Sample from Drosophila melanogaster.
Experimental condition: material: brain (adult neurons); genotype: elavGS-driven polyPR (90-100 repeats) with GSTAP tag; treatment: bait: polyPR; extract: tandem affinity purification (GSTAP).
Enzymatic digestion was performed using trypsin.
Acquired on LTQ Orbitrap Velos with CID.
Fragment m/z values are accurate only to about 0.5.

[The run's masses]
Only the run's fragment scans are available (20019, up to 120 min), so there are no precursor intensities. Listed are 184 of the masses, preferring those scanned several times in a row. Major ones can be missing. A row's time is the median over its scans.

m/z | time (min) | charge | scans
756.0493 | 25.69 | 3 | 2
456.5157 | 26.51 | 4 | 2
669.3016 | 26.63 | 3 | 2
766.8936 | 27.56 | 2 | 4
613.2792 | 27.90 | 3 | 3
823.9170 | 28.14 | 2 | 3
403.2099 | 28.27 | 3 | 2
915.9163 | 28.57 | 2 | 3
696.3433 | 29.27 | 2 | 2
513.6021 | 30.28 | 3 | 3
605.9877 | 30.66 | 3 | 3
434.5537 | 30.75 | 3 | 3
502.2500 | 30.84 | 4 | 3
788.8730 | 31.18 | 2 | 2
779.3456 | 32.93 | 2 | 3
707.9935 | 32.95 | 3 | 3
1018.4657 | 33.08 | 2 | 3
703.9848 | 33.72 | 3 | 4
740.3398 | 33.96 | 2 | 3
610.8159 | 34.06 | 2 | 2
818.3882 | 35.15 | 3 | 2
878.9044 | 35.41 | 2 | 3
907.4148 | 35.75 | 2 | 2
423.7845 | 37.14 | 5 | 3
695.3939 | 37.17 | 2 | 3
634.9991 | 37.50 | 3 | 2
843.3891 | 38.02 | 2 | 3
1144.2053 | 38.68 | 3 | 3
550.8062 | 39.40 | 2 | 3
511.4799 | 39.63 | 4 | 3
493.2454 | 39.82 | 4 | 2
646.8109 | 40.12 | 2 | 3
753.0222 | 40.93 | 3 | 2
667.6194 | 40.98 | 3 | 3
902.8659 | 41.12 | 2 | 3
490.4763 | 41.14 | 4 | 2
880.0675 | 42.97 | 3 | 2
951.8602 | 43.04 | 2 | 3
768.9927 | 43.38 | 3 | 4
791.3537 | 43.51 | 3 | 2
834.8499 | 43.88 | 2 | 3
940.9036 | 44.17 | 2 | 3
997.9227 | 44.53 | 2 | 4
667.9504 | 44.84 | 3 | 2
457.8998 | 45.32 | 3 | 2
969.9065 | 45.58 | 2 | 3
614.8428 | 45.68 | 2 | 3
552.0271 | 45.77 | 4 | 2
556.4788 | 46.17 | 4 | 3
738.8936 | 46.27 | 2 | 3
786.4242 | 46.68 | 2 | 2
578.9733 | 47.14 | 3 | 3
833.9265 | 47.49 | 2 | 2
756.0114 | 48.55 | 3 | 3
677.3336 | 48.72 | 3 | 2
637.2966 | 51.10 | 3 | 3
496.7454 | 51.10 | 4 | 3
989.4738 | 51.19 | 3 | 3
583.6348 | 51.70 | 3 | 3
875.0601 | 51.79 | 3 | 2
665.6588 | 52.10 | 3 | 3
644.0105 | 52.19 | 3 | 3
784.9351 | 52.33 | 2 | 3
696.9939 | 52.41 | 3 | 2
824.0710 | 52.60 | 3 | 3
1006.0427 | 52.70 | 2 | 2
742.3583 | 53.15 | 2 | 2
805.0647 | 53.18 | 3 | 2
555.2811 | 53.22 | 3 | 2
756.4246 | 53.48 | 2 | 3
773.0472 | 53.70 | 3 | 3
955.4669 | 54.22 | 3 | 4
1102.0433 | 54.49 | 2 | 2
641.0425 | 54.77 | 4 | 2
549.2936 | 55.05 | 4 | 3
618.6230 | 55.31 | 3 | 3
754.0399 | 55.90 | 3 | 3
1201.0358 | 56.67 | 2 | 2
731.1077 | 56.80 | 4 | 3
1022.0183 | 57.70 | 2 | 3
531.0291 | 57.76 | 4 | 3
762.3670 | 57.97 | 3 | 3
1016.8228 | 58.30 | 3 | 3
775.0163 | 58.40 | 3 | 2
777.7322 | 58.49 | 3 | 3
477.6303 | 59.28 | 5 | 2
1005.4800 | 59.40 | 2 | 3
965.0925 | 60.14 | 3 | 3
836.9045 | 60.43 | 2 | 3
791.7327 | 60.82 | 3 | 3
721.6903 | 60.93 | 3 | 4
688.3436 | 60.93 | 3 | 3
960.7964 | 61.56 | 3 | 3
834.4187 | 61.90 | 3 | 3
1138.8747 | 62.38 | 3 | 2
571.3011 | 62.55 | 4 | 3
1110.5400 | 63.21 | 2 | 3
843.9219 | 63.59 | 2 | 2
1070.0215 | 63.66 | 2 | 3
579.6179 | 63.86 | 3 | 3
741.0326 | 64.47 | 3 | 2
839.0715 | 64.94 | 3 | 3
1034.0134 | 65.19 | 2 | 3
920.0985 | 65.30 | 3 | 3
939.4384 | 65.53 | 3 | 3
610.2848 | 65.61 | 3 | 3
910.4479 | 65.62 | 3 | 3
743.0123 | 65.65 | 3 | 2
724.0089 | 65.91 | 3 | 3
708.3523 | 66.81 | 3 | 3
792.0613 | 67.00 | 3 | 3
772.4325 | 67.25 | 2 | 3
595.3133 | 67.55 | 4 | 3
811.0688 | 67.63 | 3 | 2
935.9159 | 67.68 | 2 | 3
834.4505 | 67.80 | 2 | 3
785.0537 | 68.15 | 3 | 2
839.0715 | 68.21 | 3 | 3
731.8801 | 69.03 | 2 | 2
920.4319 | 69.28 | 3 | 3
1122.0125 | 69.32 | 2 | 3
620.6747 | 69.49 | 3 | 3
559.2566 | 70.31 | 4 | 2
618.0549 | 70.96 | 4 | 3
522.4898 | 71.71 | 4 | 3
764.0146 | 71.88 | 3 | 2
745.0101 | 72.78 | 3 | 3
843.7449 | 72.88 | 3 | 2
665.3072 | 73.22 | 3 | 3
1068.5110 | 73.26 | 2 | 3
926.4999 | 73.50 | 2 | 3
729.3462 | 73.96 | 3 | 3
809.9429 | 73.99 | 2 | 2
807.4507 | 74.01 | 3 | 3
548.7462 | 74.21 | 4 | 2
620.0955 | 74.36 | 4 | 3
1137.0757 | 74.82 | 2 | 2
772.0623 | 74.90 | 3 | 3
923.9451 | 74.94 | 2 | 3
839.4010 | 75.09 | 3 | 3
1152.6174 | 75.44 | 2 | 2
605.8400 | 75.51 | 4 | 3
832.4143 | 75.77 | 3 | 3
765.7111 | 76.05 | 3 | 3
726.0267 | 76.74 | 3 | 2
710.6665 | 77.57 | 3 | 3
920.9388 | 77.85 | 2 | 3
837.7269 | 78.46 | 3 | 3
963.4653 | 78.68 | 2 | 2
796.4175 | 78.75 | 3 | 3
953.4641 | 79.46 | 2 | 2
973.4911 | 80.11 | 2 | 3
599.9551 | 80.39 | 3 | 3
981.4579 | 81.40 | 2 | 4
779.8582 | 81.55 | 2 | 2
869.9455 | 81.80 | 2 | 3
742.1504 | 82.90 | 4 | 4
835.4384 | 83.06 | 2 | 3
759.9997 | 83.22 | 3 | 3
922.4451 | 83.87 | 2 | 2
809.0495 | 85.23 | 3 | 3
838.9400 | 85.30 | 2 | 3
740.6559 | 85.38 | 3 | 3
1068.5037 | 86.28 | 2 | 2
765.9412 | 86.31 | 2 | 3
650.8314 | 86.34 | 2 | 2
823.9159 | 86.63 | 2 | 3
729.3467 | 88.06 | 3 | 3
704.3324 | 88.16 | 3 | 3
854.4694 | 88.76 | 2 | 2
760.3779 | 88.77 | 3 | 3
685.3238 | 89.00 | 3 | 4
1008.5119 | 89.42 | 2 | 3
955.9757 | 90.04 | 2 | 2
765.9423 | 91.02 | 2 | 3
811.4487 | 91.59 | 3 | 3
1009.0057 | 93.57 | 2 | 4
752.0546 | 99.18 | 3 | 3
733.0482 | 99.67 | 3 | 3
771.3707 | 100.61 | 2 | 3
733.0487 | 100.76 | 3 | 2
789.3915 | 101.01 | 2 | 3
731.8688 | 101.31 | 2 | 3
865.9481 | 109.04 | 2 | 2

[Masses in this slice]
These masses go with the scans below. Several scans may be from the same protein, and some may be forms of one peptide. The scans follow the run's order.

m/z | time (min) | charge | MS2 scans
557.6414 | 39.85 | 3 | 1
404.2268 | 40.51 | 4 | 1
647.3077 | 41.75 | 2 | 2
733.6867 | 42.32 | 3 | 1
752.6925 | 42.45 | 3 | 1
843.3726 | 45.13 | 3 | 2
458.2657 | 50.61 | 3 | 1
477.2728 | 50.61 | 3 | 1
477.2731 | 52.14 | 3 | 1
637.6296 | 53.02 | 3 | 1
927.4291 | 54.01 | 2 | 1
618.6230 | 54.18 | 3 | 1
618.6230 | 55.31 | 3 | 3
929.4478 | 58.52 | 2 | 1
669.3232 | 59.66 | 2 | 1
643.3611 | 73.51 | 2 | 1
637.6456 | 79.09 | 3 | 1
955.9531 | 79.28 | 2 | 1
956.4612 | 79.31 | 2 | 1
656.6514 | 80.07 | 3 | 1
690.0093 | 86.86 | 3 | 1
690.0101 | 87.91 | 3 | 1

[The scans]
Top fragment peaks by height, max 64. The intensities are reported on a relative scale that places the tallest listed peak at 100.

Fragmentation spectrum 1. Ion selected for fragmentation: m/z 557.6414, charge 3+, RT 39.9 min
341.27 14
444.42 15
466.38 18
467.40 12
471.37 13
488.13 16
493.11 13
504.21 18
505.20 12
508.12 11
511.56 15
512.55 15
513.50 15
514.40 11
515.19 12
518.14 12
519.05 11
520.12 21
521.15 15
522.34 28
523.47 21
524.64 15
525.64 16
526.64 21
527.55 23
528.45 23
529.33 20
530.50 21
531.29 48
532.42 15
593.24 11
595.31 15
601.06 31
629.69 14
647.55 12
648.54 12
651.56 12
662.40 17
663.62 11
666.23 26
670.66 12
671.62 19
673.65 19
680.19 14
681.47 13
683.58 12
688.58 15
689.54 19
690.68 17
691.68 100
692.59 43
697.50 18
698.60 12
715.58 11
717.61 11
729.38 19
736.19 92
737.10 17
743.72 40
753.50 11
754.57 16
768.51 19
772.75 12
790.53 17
Best match: KGLD(cam)PEALTGKYPPK
Confidence in the match: very low, 10%
Runners-up: K(cam)GLDPEALTGKYPPK, very low, 10%; (cam)-KGLDPEALTGKYPPK, very low, 5%; none of these, medium, 75%
From: Troponin T, skeletal muscle (up, P19351), if the peptide is right
Fragment assignments (best match):
* 341.27 = y3
* 471.37 = b4
* 488.13 = y9^2
* 601.06 = y11^2
* 666.23 = b12^2
* 689.54 = y6
* 697.50 = b6
* 743.72 = y13^2
* 768.51 = b7
* 790.53 = y7

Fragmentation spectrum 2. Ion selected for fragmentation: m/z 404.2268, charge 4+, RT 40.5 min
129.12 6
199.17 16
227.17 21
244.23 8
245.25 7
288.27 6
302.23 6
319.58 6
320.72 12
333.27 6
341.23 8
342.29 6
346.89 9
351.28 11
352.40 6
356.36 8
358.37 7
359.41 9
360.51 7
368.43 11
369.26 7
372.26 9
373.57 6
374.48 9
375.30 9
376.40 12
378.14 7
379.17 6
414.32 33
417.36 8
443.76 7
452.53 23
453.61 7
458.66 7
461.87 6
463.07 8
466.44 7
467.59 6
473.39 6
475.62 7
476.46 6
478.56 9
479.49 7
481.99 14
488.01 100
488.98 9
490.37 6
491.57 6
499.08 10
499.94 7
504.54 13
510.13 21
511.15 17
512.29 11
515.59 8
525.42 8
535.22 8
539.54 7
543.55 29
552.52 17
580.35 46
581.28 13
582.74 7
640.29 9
Best match: KGLDPEALTGKYPPK
Confidence in the match: high, 99%
Runners-up: none close
From: Troponin T, skeletal muscle (up, P19351)
Fragment assignments:
* 227.17 = y2-17
* 244.23 = y2
* 320.72 = b6^2
* 341.23 = y3
* 414.32 = b4
* 452.53 = y8^2
* 488.01 = y9^2
* 504.54 = y4
* 552.52 = y10^2
* 640.29 = b6

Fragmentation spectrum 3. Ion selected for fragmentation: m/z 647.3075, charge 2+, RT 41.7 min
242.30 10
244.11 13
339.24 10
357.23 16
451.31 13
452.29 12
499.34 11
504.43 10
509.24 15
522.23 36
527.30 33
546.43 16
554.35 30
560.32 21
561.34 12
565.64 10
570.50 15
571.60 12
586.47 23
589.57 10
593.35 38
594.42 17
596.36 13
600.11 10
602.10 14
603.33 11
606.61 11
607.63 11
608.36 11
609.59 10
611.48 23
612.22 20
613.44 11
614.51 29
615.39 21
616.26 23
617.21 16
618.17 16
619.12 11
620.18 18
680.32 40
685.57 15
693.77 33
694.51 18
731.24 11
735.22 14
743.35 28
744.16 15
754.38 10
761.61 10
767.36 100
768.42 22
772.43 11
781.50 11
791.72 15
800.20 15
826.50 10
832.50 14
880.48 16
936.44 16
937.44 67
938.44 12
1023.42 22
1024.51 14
Best match: DAGLGLSSAAM(ox)ER
Confidence in the match: high, 99%
Runners-up: none close
From: a variant or close relative of Troponin T, skeletal muscle (up, P19351)
Fragment assignments:
* 244.11 = b3
* 339.24 = b4-18
* 357.23 = b4
* 451.31 = y3
* 509.24 = b6-18
* 522.23 = y4
* 527.30 = b6
* 554.35 = y11^2
* 593.35 = y5
* 594.42 = y5 M+1
* 596.36 = b7-18
* 680.32 = y6
* 754.38 = b9-18
* 767.36 = y7
* 768.42 = y7 M+1
* 772.43 = b9
* 880.48 = y8
* 937.44 = y9
* 938.44 = y9 M+1

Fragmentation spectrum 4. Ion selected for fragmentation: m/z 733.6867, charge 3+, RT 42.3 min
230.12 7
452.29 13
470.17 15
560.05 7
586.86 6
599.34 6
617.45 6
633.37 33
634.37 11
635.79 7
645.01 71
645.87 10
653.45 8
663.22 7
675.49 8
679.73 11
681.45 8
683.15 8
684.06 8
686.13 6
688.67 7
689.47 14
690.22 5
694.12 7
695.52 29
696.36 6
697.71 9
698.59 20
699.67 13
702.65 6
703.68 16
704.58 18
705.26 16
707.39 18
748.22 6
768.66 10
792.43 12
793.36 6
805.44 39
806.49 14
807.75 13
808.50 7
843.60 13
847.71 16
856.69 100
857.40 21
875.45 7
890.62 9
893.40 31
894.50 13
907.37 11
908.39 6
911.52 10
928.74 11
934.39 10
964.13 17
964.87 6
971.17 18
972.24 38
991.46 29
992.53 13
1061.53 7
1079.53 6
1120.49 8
Best match: EETKPPQTPAEGEGDPEFIK
Confidence in the match: high, 99%
Runners-up: none close
From: Troponin T, skeletal muscle (up, P19351)
Fragment assignments:
* 470.17 = b4-18
* 633.37 = y5
* 634.37 = y5 M+1
* 635.79 = y12-18^2
* 645.01 = y12^2
* 695.52 = y13^2
* 697.71 = b13^2
* 748.22 = y6
* 792.43 = b7-18
* 805.44 = y7
* 806.49 = y7 M+1
* 807.75 = y15^2
* 856.69 = y16^2
* 893.40 = b8-18
* 894.50 = b8-18 M+1
* 911.52 = b8
* 934.39 = y8
* 971.17 = y18^2
* 991.46 = y9
* 992.53 = y9 M+1
* 1061.53 = b10-18
* 1079.53 = b10
* 1120.49 = y10

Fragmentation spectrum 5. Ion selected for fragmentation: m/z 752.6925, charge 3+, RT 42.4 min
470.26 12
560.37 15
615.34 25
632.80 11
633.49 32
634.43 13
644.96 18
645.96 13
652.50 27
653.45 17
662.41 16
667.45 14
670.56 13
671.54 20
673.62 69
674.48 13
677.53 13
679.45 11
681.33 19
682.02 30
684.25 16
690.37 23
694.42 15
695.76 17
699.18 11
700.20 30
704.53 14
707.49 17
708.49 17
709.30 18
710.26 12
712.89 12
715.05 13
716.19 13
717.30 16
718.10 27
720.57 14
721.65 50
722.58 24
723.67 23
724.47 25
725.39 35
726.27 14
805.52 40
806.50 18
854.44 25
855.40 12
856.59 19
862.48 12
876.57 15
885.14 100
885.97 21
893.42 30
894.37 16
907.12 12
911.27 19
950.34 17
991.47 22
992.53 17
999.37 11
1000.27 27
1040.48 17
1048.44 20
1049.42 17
Best match: unassigned

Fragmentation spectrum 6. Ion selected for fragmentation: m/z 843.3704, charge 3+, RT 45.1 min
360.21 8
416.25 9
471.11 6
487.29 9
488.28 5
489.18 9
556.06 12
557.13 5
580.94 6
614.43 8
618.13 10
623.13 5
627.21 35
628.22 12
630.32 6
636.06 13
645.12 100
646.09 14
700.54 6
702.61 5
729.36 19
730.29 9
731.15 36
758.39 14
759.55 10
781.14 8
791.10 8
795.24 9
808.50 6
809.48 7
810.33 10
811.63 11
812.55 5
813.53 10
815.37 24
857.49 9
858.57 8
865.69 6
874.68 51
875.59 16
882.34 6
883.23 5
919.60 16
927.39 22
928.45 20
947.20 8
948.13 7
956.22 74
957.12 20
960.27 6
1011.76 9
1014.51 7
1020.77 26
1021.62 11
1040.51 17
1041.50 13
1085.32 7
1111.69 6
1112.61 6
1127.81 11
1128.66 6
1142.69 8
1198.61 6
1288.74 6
Best match: (ac)-SDDEEYTGEGDPEFIKRQDQK
Confidence in the match: high, 99%
Runners-up: none close
From: a variant or close relative of Troponin T, skeletal muscle (up, P19351)
Fragment assignments:
* 360.21 = b3
* 471.11 = b4-18
* 489.18 = b4
* 618.13 = b5
* 636.06 = y10-18^2
* 645.12 = y10^2
* 702.61 = y11^2
* 731.15 = y12^2
* 781.14 = b6
* 874.68 = y15^2
* 882.34 = b7
* 947.20 = y16-18^2
* 956.22 = y16^2
* 1020.77 = y17^2
* 1085.32 = y18^2
* 1127.81 = b19^2
* 1142.69 = y19^2
* 1288.74 = y10

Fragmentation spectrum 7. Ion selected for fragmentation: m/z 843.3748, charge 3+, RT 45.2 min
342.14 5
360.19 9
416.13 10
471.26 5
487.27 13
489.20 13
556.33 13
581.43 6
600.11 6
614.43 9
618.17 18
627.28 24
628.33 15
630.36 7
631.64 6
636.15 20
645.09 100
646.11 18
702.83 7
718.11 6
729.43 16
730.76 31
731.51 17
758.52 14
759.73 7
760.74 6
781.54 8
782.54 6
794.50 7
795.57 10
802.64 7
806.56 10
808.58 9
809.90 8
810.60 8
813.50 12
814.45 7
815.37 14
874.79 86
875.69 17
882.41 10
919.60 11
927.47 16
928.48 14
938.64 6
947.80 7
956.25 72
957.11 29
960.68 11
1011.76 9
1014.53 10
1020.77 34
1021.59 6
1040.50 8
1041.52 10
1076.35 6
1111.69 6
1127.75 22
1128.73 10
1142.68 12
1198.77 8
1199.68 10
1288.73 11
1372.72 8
The same precursor as scan 6 and at about the same time. Shared peaks include that scan's b19^2, y10, y10^2, y12^2, y15^2, y16^2, y17^2 and y19^2.
Best match: (ac)-SDDEEYTGEGDPEFIKRQDQK
Confidence in the match: high, 99%
Runners-up: none close
From: a variant or close relative of Troponin T, skeletal muscle (up, P19351)
Fragment assignments:
* 342.14 = b3-18
* 360.19 = b3
* 471.26 = b4-18
* 489.20 = b4
* 600.11 = b5-18
* 618.17 = b5
* 645.09 = y10^2
* 730.76 = y12^2
* 795.57 = y13^2
* 802.64 = y6
* 874.79 = y15^2
* 882.41 = b7
* 956.25 = y16^2
* 1020.77 = y17^2
* 1127.75 = b19^2
* 1142.68 = y19^2
* 1288.73 = y10

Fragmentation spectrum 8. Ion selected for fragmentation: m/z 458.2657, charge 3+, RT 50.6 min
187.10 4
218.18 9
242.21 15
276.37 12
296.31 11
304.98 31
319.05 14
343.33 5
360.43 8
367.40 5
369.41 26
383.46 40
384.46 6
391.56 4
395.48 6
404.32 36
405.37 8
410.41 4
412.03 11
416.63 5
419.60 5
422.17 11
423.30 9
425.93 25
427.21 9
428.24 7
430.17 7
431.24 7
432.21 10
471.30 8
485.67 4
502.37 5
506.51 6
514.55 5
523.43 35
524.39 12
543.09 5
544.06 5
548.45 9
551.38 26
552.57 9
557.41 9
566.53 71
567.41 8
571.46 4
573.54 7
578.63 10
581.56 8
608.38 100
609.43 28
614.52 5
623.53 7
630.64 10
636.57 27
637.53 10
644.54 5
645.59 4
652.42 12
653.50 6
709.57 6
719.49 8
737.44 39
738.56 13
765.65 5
Best match: IKPLAIEGFGEAK
Confidence in the match: high, 99%
Runners-up: none close
From: Troponin T, skeletal muscle (up, P19351)
Fragment assignments:
* 218.18 = y2
* 242.21 = b2
* 276.37 = y5^2
* 304.98 = y6^2
* 319.05 = b6^2
* 369.41 = y7^2
* 383.46 = b7^2
* 404.32 = y4
* 405.37 = y4 M+1
* 412.03 = b8^2
* 425.93 = y8^2
* 523.43 = b5
* 524.39 = b5 M+1
* 551.38 = y5
* 552.57 = y5 M+1
* 557.41 = y11-18^2
* 566.53 = y11^2
* 578.63 = b11^2
* 608.38 = y6
* 609.43 = y6 M+1
* 630.64 = y12^2
* 636.57 = b6
* 637.53 = b6 M+1
* 737.44 = y7
* 738.56 = y7 M+1
* 765.65 = b7

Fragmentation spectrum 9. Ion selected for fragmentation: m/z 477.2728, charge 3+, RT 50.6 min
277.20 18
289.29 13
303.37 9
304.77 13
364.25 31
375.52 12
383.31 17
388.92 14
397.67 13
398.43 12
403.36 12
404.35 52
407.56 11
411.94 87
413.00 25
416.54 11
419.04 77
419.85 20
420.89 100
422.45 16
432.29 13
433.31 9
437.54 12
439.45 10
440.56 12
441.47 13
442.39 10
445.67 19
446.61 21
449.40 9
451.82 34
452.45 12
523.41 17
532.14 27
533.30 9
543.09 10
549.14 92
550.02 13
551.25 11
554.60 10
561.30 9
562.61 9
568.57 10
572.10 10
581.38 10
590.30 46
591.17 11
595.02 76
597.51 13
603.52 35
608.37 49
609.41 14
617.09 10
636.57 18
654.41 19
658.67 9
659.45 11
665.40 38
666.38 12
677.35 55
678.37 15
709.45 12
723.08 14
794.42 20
Compared with scan 8, this peptide measures about 57.02 Da heavier. Shared peaks include that scan's b5, b6, y4, y6 and y6^2. Shifted by that mass, divided by the ion's charge: scan 8's b7^2 to 411.94, b8^2 to 440.56, y7 to 794.42, y11^2 to 595.02.
Best match: IKPLAIE(cam)GFGEAK
Confidence in the match: medium, 70%
Runners-up: none of these, very low, 30%
From: Troponin T, skeletal muscle (up, P19351), if the peptide is right
Fragment assignments:
* 304.77 = y6^2
* 404.35 = y4
* 411.94 = b7^2
* 440.56 = b8^2
* 452.45 = b4
* 523.41 = b5
* 595.02 = y11^2
* 608.37 = y6
* 609.41 = y6 M+1
* 636.57 = b6
* 794.42 = y7

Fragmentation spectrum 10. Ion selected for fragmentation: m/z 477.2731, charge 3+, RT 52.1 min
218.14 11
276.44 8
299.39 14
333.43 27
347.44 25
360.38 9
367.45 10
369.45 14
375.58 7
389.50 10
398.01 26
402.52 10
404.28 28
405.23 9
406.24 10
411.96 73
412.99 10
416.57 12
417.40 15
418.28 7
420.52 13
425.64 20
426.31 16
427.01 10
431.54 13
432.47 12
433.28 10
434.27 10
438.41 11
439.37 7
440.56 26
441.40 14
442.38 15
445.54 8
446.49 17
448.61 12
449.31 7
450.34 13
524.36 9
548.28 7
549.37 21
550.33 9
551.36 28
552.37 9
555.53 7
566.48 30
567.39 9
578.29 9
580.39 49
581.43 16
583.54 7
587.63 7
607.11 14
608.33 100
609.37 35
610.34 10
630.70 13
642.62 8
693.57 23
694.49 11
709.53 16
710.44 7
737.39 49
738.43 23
Compared with scan 8, the neutral mass is about 57.02 Da heavier. Recurring here: scan 8's y4, y5, y5^2, y6, y7, y7^2, y11^2 and y12^2. Moved by the same mass, divided by the ion's charge: scan 8's b5 to 580.39, b6 to 693.57, b6^2 to 347.44, b7^2 to 411.96, b8^2 to 440.56.
Best match: (cam)-IKPLAIEGFGEAK
Confidence in the match: medium, 70%
Runners-up: IK(cam)PLAIEGFGEAK, very low, 10%; none of these, very low, 20%
From: Troponin T, skeletal muscle (up, P19351), if the peptide is right
Fragment assignments (best match):
* 218.14 = y2
* 276.44 = y5^2
* 347.44 = b6^2
* 369.45 = y7^2
* 404.28 = y4
* 405.23 = y4 M+1
* 411.96 = b7^2
* 440.56 = b8^2
* 551.36 = y5
* 552.37 = y5 M+1
* 566.48 = y11^2
* 580.39 = b5
* 581.43 = b5 M+1
* 607.11 = b11^2
* 608.33 = y6
* 609.37 = y6 M+1
* 630.70 = y12^2
* 642.62 = b12^2
* 693.57 = b6
* 694.49 = b6 M+1
* 737.39 = y7
* 738.43 = y7 M+1

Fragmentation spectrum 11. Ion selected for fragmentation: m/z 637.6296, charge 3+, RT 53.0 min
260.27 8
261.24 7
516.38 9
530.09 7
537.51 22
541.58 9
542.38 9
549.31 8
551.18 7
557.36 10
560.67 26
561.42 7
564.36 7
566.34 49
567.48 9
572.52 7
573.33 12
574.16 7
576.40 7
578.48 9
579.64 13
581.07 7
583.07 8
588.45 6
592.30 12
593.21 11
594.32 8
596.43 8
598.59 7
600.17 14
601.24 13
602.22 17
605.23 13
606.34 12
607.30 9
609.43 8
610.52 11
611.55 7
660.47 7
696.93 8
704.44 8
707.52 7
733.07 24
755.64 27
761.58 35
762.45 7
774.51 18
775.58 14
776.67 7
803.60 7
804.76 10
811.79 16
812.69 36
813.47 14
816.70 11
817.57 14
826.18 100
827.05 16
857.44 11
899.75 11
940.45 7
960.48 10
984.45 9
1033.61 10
Best match: LFEGGWD(cam)EISKDSNEK
Confidence in the match: very low, 15%
Runners-up: LFEGGWDE(cam)ISKDSNEK, very low, 15%; LFE(cam)GGWDEISKDSNEK, very low, 5%; none of these, medium, 65%
From: Troponin T, skeletal muscle (up, P19351), if the peptide is right
Fragment assignments (best match):
* 592.30 = y5
* 596.43 = b10^2
* 600.17 = y15^3
* 660.47 = b11^2
* 704.44 = y11^2
* 733.07 = y12^2
* 761.58 = y13^2 or b13^2
* 826.18 = y14^2
* 899.75 = y15^2

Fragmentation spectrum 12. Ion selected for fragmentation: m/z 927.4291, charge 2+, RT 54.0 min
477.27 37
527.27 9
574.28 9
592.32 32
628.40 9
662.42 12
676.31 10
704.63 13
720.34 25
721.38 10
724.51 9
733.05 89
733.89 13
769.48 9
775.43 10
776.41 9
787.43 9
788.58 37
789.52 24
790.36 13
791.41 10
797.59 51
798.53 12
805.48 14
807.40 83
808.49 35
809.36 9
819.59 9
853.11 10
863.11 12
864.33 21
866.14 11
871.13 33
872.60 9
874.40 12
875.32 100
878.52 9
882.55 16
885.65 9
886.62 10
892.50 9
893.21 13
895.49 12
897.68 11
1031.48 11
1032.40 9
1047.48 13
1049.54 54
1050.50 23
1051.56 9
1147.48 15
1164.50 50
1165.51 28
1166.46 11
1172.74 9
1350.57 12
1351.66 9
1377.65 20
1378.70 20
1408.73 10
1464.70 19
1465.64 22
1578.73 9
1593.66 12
Best match: LFEGGWDEISKDSNEK
Confidence in the match: high, 99%
Runners-up: none close
From: Troponin T, skeletal muscle (up, P19351)
Fragment assignments:
* 477.27 = y4
* 574.28 = y5-18
* 592.32 = y5
* 662.42 = a6
* 704.63 = y12^2
* 720.34 = y6
* 721.38 = y6 M+1
* 733.05 = y13^2 or b13^2
* 787.43 = b7-18
* 788.58 = y14-18^2
* 797.59 = y14^2
* 805.48 = b7
* 807.40 = y7
* 808.49 = y7 M+1
* 871.13 = y15^2
* 1031.48 = y9-18
* 1047.48 = b9
* 1049.54 = y9
* 1050.50 = y9 M+1
* 1164.50 = y10
* 1165.51 = y10 M+1
* 1350.57 = y11
* 1351.66 = y11 M+1
* 1377.65 = b12
* 1378.70 = b12 M+1
* 1464.70 = y13 or b13
* 1578.73 = b14
* 1593.66 = y14

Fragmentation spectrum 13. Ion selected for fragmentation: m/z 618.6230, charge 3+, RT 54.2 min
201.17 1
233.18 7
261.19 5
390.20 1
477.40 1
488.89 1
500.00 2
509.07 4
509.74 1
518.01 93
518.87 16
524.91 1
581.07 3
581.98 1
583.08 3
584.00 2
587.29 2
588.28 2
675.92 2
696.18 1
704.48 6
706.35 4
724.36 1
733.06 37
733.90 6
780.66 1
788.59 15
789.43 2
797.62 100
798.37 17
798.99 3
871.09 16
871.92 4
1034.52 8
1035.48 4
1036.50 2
Same neutral mass as scan 12, in a different charge state and at about the same time. The peaks in common include that scan's y12^2, y14^2 and y15^2.
Best match: LFEGGWDEISKDSNEK
Confidence in the match: high, 99%
Runners-up: none close
From: Troponin T, skeletal muscle (up, P19351)
Fragment assignments:
* 233.18 = a2
* 261.19 = b2
* 581.07 = y15^3
* 583.08 = y10^2
* 704.48 = y12^2
* 733.06 = y13^2 or b13^2
* 788.59 = y14-18^2
* 797.62 = y14^2
* 871.09 = y15^2

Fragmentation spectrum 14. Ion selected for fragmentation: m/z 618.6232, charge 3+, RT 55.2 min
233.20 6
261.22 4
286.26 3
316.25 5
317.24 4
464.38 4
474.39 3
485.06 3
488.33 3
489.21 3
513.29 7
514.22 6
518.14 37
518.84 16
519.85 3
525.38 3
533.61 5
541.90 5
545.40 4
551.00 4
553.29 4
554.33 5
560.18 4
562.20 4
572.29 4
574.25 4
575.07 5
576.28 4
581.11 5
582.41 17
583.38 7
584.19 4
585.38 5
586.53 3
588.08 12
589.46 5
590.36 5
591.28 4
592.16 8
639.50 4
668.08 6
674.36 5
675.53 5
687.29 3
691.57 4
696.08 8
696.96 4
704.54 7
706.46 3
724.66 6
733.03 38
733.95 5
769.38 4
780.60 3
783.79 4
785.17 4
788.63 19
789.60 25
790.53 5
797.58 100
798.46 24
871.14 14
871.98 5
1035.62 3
The same precursor as scan 13. Shared peaks include scan 13's b2, y14^2 and y15^2.
Best match: LFEGGWDEISKDSNEK
Confidence in the match: high, 99%
Runners-up: none close
From: Troponin T, skeletal muscle (up, P19351)
Fragment assignments:
* 233.20 = a2
* 261.22 = b2
* 525.38 = y9^2
* 592.16 = y5
* 733.03 = y13^2 or b13^2
* 788.63 = y14-18^2
* 797.58 = y14^2
* 871.14 = y15^2

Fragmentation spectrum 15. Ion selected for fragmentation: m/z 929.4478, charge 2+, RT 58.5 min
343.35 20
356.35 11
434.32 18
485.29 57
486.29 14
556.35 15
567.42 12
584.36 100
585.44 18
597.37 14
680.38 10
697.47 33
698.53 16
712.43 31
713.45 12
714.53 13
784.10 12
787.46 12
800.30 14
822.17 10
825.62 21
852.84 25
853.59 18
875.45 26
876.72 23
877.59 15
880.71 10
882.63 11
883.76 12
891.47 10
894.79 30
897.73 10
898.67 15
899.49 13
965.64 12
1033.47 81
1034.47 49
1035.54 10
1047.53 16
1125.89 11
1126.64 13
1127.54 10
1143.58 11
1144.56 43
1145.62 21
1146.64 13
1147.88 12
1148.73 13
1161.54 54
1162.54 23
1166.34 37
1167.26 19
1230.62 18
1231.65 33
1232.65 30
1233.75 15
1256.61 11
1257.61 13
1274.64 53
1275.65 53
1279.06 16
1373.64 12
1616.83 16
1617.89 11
Best match: (cam)-IANEVLQTGYDYTEGK
Confidence in the match: medium, 70%
Runners-up: none of these, very low, 30%
From: ATP synthase subunit gamma, mitochondrial (ATPsyngamma, O01666), if the peptide is right
Fragment assignments:
* 356.35 = b3
* 434.32 = y4
* 485.29 = b4
* 486.29 = b4 M+1
* 556.35 = a5
* 567.42 = b5-17
* 584.36 = b5
* 585.44 = b5 M+1
* 597.37 = y5
* 680.38 = b6-17
* 697.47 = b6
* 698.53 = b6 M+1
* 712.43 = y6
* 713.45 = y6 M+1
* 825.62 = b7
* 875.45 = y7
* 965.64 = b9-18
* 1033.47 = y9
* 1034.47 = y9 M+1
* 1143.58 = y10-18
* 1144.56 = y10-17
* 1145.62 = y10-17 M+1
* 1161.54 = y10
* 1162.54 = y10 M+1
* 1256.61 = y11-18
* 1257.61 = y11-17
* 1274.64 = y11
* 1275.65 = y11 M+1
* 1373.64 = y12
* 1616.83 = y14
* 1617.89 = y14 M+1

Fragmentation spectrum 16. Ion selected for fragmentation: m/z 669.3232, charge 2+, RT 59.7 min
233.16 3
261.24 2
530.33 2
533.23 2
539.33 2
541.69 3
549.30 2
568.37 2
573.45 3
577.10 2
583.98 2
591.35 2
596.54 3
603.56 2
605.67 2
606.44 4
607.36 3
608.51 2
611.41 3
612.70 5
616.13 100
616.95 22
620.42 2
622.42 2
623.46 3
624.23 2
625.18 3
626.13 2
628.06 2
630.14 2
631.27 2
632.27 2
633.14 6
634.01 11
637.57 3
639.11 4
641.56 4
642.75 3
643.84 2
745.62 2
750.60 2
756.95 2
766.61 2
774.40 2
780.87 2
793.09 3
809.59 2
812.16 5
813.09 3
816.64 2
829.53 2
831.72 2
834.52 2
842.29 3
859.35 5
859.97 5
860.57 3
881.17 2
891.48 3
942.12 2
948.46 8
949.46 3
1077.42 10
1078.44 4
Best match: LFEGGWDE(cam)ISK
Confidence in the match: very low, 30%
Runners-up: none of these, medium, 70%
From: Troponin T, skeletal muscle (up, P19351), if the peptide is right
Fragment assignments:
* 233.16 = a2
* 261.24 = b2
* 533.23 = y4
* 834.52 = y6
* 891.48 = y7
* 948.46 = y8
* 949.46 = y8 M+1
* 1077.42 = y9
* 1078.44 = y9 M+1

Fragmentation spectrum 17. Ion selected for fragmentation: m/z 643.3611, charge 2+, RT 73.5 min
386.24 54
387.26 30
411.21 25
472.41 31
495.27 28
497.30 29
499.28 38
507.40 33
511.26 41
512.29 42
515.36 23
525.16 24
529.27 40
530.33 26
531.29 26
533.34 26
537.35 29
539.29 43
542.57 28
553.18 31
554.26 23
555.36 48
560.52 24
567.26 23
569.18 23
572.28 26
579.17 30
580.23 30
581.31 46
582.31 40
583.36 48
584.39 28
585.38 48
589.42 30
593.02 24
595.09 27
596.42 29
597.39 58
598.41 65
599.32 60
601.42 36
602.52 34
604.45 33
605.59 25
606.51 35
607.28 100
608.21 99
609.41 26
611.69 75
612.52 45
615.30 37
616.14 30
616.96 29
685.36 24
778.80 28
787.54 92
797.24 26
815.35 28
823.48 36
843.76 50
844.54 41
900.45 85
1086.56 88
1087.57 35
Best match: AQE(cam)LWELIVK
Confidence in the match: low, 45%
Runners-up: (cam)-AQELWELIVK, very low, 30%; none of these, very low, 25%
From: Troponin T, skeletal muscle (up, P19351), if the peptide is right
Fragment assignments (best match):
* 386.24 = b3
* 472.41 = y4
* 499.28 = b4
* 601.42 = y5
* 685.36 = b5
* 787.54 = y6
* 900.45 = y7
* 1086.56 = y8
* 1087.57 = y8 M+1

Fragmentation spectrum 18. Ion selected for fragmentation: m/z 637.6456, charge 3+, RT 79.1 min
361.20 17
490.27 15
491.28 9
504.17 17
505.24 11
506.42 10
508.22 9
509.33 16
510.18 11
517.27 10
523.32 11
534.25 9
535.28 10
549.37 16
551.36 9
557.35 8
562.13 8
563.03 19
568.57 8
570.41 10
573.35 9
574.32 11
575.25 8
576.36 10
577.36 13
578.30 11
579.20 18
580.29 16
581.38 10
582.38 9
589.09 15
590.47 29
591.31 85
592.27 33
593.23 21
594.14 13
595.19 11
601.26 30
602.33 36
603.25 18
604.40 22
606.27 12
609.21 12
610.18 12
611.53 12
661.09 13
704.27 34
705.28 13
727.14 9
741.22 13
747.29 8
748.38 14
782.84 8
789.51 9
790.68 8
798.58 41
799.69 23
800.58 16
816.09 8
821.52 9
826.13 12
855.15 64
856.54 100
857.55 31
Best match: SDLDDQLKEYITEWR
Confidence in the match: fairly high, 90%
Runners-up: none close
From: Troponin T, skeletal muscle (up, P19351)
Fragment assignments:
* 361.20 = y2
* 490.27 = y3
* 563.03 = y8^2
* 591.31 = y4
* 592.27 = y4 M+1
* 604.40 = b10^2
* 661.09 = b11^2
* 704.27 = y5
* 705.28 = y5 M+1
* 798.58 = y12^2
* 855.15 = y13^2

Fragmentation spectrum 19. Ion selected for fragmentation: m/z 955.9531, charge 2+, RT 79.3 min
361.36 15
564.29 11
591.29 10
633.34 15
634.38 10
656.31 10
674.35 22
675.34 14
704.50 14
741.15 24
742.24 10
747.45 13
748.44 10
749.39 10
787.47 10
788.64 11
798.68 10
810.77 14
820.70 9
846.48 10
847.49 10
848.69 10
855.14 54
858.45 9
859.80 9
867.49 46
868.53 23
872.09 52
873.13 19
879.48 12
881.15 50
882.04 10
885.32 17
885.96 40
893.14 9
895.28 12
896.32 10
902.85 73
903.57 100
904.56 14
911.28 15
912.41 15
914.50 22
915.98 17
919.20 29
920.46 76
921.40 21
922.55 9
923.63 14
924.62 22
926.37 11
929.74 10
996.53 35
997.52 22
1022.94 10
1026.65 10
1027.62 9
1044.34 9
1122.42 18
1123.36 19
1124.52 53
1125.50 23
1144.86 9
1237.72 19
Same neutral mass as scan 18, in a different charge state and at about the same time. Shared peaks include that scan's y2, y4, y5 and y13^2.
Best match: SDLDDQLKEYITEWR
Confidence in the match: fairly high, 90%
Runners-up: none close
From: Troponin T, skeletal muscle (up, P19351)
Fragment assignments:
* 361.36 = y2
* 591.29 = y4
* 656.31 = b6-18
* 674.35 = b6
* 704.50 = y5
* 741.15 = y11^2
* 787.47 = b7
* 855.14 = y13^2
* 867.49 = y6
* 868.53 = y6 M+1
* 996.53 = y7
* 997.52 = y7 M+1
* 1124.52 = y8
* 1125.50 = y8 M+1
* 1237.72 = y9

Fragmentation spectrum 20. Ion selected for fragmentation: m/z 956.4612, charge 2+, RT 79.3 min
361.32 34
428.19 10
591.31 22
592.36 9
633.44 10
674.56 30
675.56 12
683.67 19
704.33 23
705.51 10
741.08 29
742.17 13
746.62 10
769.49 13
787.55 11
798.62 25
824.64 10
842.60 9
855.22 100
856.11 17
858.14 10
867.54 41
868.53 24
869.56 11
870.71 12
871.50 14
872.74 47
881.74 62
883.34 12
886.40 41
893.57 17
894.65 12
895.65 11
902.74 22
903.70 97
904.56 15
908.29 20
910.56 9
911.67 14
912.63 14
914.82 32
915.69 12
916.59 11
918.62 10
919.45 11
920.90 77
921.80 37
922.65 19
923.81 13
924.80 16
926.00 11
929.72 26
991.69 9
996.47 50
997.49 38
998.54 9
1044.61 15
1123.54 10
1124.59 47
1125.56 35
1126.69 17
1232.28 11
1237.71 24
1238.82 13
Best match: SDLDDQLKEYITEWR as its M+1 isotope
Confidence in the match: high, 99%
Runners-up: none close
From: Troponin T, skeletal muscle (up, P19351)
Fragment assignments:
* 361.32 = y2
* 591.31 = y4
* 592.36 = y4 M+1
* 683.67 = y10^2
* 704.33 = y5
* 705.51 = y5 M+1
* 741.08 = y11^2
* 787.55 = b7
* 798.62 = y12^2
* 855.22 = y13^2
* 867.54 = y6
* 868.53 = y6 M+1
* 996.47 = y7
* 997.49 = y7 M+1
* 1044.61 = b9
* 1124.59 = y8
* 1125.56 = y8 M+1
* 1237.71 = y9
* 1238.82 = y9 M+1

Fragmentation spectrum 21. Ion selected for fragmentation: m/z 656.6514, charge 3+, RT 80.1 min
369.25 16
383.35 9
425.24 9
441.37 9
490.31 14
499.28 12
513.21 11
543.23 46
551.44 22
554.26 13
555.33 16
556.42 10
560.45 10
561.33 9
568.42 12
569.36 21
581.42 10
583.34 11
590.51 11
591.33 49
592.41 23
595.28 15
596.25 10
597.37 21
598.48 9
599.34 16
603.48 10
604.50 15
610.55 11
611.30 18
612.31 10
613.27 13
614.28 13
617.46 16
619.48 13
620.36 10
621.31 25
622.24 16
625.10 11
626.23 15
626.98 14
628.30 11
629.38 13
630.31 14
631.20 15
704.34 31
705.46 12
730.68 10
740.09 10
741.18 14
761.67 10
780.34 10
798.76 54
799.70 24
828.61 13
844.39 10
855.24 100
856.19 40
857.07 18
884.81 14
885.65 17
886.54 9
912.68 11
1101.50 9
Relative to scan 18, the neutral mass is about 57.02 Da heavier. Recurring here: scan 18's y3, y4, y5, y12^2 and y13^2.
Best match: SD(cam)LDDQLKEYITEWR
Confidence in the match: low, 50%
Runners-up: (cam)-SDLDDQLKEYITEWR, very low, 30%; none of these, very low, 20%
From: Troponin T, skeletal muscle (up, P19351), if the peptide is right
Fragment assignments (best match):
* 490.31 = y3
* 551.44 = b9^2
* 591.33 = y4
* 592.41 = y4 M+1
* 619.48 = y9^2
* 704.34 = y5
* 705.46 = y5 M+1
* 740.09 = b12^2
* 741.18 = y11^2
* 798.76 = y12^2
* 844.39 = b7
* 855.24 = y13^2
* 1101.50 = b9

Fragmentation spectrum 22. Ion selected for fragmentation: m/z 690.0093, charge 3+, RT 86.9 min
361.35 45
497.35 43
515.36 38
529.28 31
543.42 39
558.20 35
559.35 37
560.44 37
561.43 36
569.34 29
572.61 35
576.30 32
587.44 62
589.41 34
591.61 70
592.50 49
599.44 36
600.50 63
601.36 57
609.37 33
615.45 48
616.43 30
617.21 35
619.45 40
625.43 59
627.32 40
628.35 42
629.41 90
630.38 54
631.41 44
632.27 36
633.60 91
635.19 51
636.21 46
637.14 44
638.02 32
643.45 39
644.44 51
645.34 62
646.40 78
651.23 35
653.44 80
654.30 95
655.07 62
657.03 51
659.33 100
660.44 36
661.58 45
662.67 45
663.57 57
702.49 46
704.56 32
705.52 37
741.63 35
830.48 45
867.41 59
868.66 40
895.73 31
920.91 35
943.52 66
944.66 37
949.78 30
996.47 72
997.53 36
Best match: RSDLDDQLKEYITEWR as its M+1 isotope
Confidence in the match: high, 99%
Runners-up: none close
From: Troponin T, skeletal muscle (up, P19351)
Fragment assignments:
* 361.35 = y2
* 569.34 = b5-18
* 587.44 = b5
* 619.45 = y9^2
* 702.49 = b6
* 704.56 = y5
* 830.48 = b7
* 867.41 = y6
* 943.52 = b8
* 944.66 = b8 M+1
* 996.47 = y7
* 997.53 = y7 M+1

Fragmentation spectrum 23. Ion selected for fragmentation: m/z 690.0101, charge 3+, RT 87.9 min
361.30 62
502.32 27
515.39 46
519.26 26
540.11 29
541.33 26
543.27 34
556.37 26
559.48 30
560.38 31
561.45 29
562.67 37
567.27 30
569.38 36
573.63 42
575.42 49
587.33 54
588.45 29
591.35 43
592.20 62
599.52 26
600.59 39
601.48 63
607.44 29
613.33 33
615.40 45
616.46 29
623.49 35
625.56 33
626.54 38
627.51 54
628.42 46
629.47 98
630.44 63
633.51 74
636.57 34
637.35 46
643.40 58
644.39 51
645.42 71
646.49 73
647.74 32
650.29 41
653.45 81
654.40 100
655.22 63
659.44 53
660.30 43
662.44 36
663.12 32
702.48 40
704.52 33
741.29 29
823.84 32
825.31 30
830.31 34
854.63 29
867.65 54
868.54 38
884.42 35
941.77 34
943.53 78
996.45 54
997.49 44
Best match: RSDLDDQLKEYITEWR as its M+1 isotope
Confidence in the match: high, 99%
Runners-up: none close
From: Troponin T, skeletal muscle (up, P19351)
Fragment assignments:
* 361.30 = y2
* 587.33 = b5
* 591.35 = y4
* 704.52 = y5
* 741.29 = y11^2
* 867.65 = y6
* 868.54 = y6 M+1
* 943.53 = b8
* 996.45 = y7
* 997.49 = y7 M+1

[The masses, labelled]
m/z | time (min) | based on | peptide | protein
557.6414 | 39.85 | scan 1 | KGLD(cam)PEALTGKYPPK (only a guess) | up, if the peptide is right
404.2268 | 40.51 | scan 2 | KGLDPEALTGKYPPK | up
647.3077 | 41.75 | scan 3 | DAGLGLSSAAM(ox)ER | a variant or close relative of up
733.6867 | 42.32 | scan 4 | EETKPPQTPAEGEGDPEFIK | up
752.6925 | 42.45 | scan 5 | unlabelled | -
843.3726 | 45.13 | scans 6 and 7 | (ac)-SDDEEYTGEGDPEFIKRQDQK | a variant or close relative of up
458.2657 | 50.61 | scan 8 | IKPLAIEGFGEAK | up
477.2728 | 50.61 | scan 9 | IKPLAIE(cam)GFGEAK (uncertain) | up, if the peptide is right
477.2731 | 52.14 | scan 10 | (cam)-IKPLAIEGFGEAK (uncertain) | up, if the peptide is right
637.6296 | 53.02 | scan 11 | LFEGGWD(cam)EISKDSNEK (only a guess) | up, if the peptide is right
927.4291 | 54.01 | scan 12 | LFEGGWDEISKDSNEK | up
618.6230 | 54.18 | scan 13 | LFEGGWDEISKDSNEK | up
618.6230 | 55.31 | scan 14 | LFEGGWDEISKDSNEK | up
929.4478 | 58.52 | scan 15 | (cam)-IANEVLQTGYDYTEGK (uncertain) | ATPsyngamma, if the peptide is right
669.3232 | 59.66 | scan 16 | LFEGGWDE(cam)ISK (only a guess) | up, if the peptide is right
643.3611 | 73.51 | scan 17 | AQE(cam)LWELIVK (only a guess) | up, if the peptide is right
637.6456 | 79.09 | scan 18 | SDLDDQLKEYITEWR | up
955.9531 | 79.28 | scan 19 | SDLDDQLKEYITEWR | up
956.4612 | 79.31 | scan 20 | SDLDDQLKEYITEWR as its M+1 isotope | up
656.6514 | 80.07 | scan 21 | SD(cam)LDDQLKEYITEWR (uncertain) | up, if the peptide is right
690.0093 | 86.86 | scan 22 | RSDLDDQLKEYITEWR as its M+1 isotope | up
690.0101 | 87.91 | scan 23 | RSDLDDQLKEYITEWR as its M+1 isotope | up

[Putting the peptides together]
- Scans 2, 3, 4, 6, 7, 8, 12, 13, 14, 18, 19, 20, 22 and 23: 8 peptides of Troponin T, skeletal muscle (up, P19351) or of its close relatives. Scans 1, 9, 10, 11, 16, 17 and 21 may belong here too.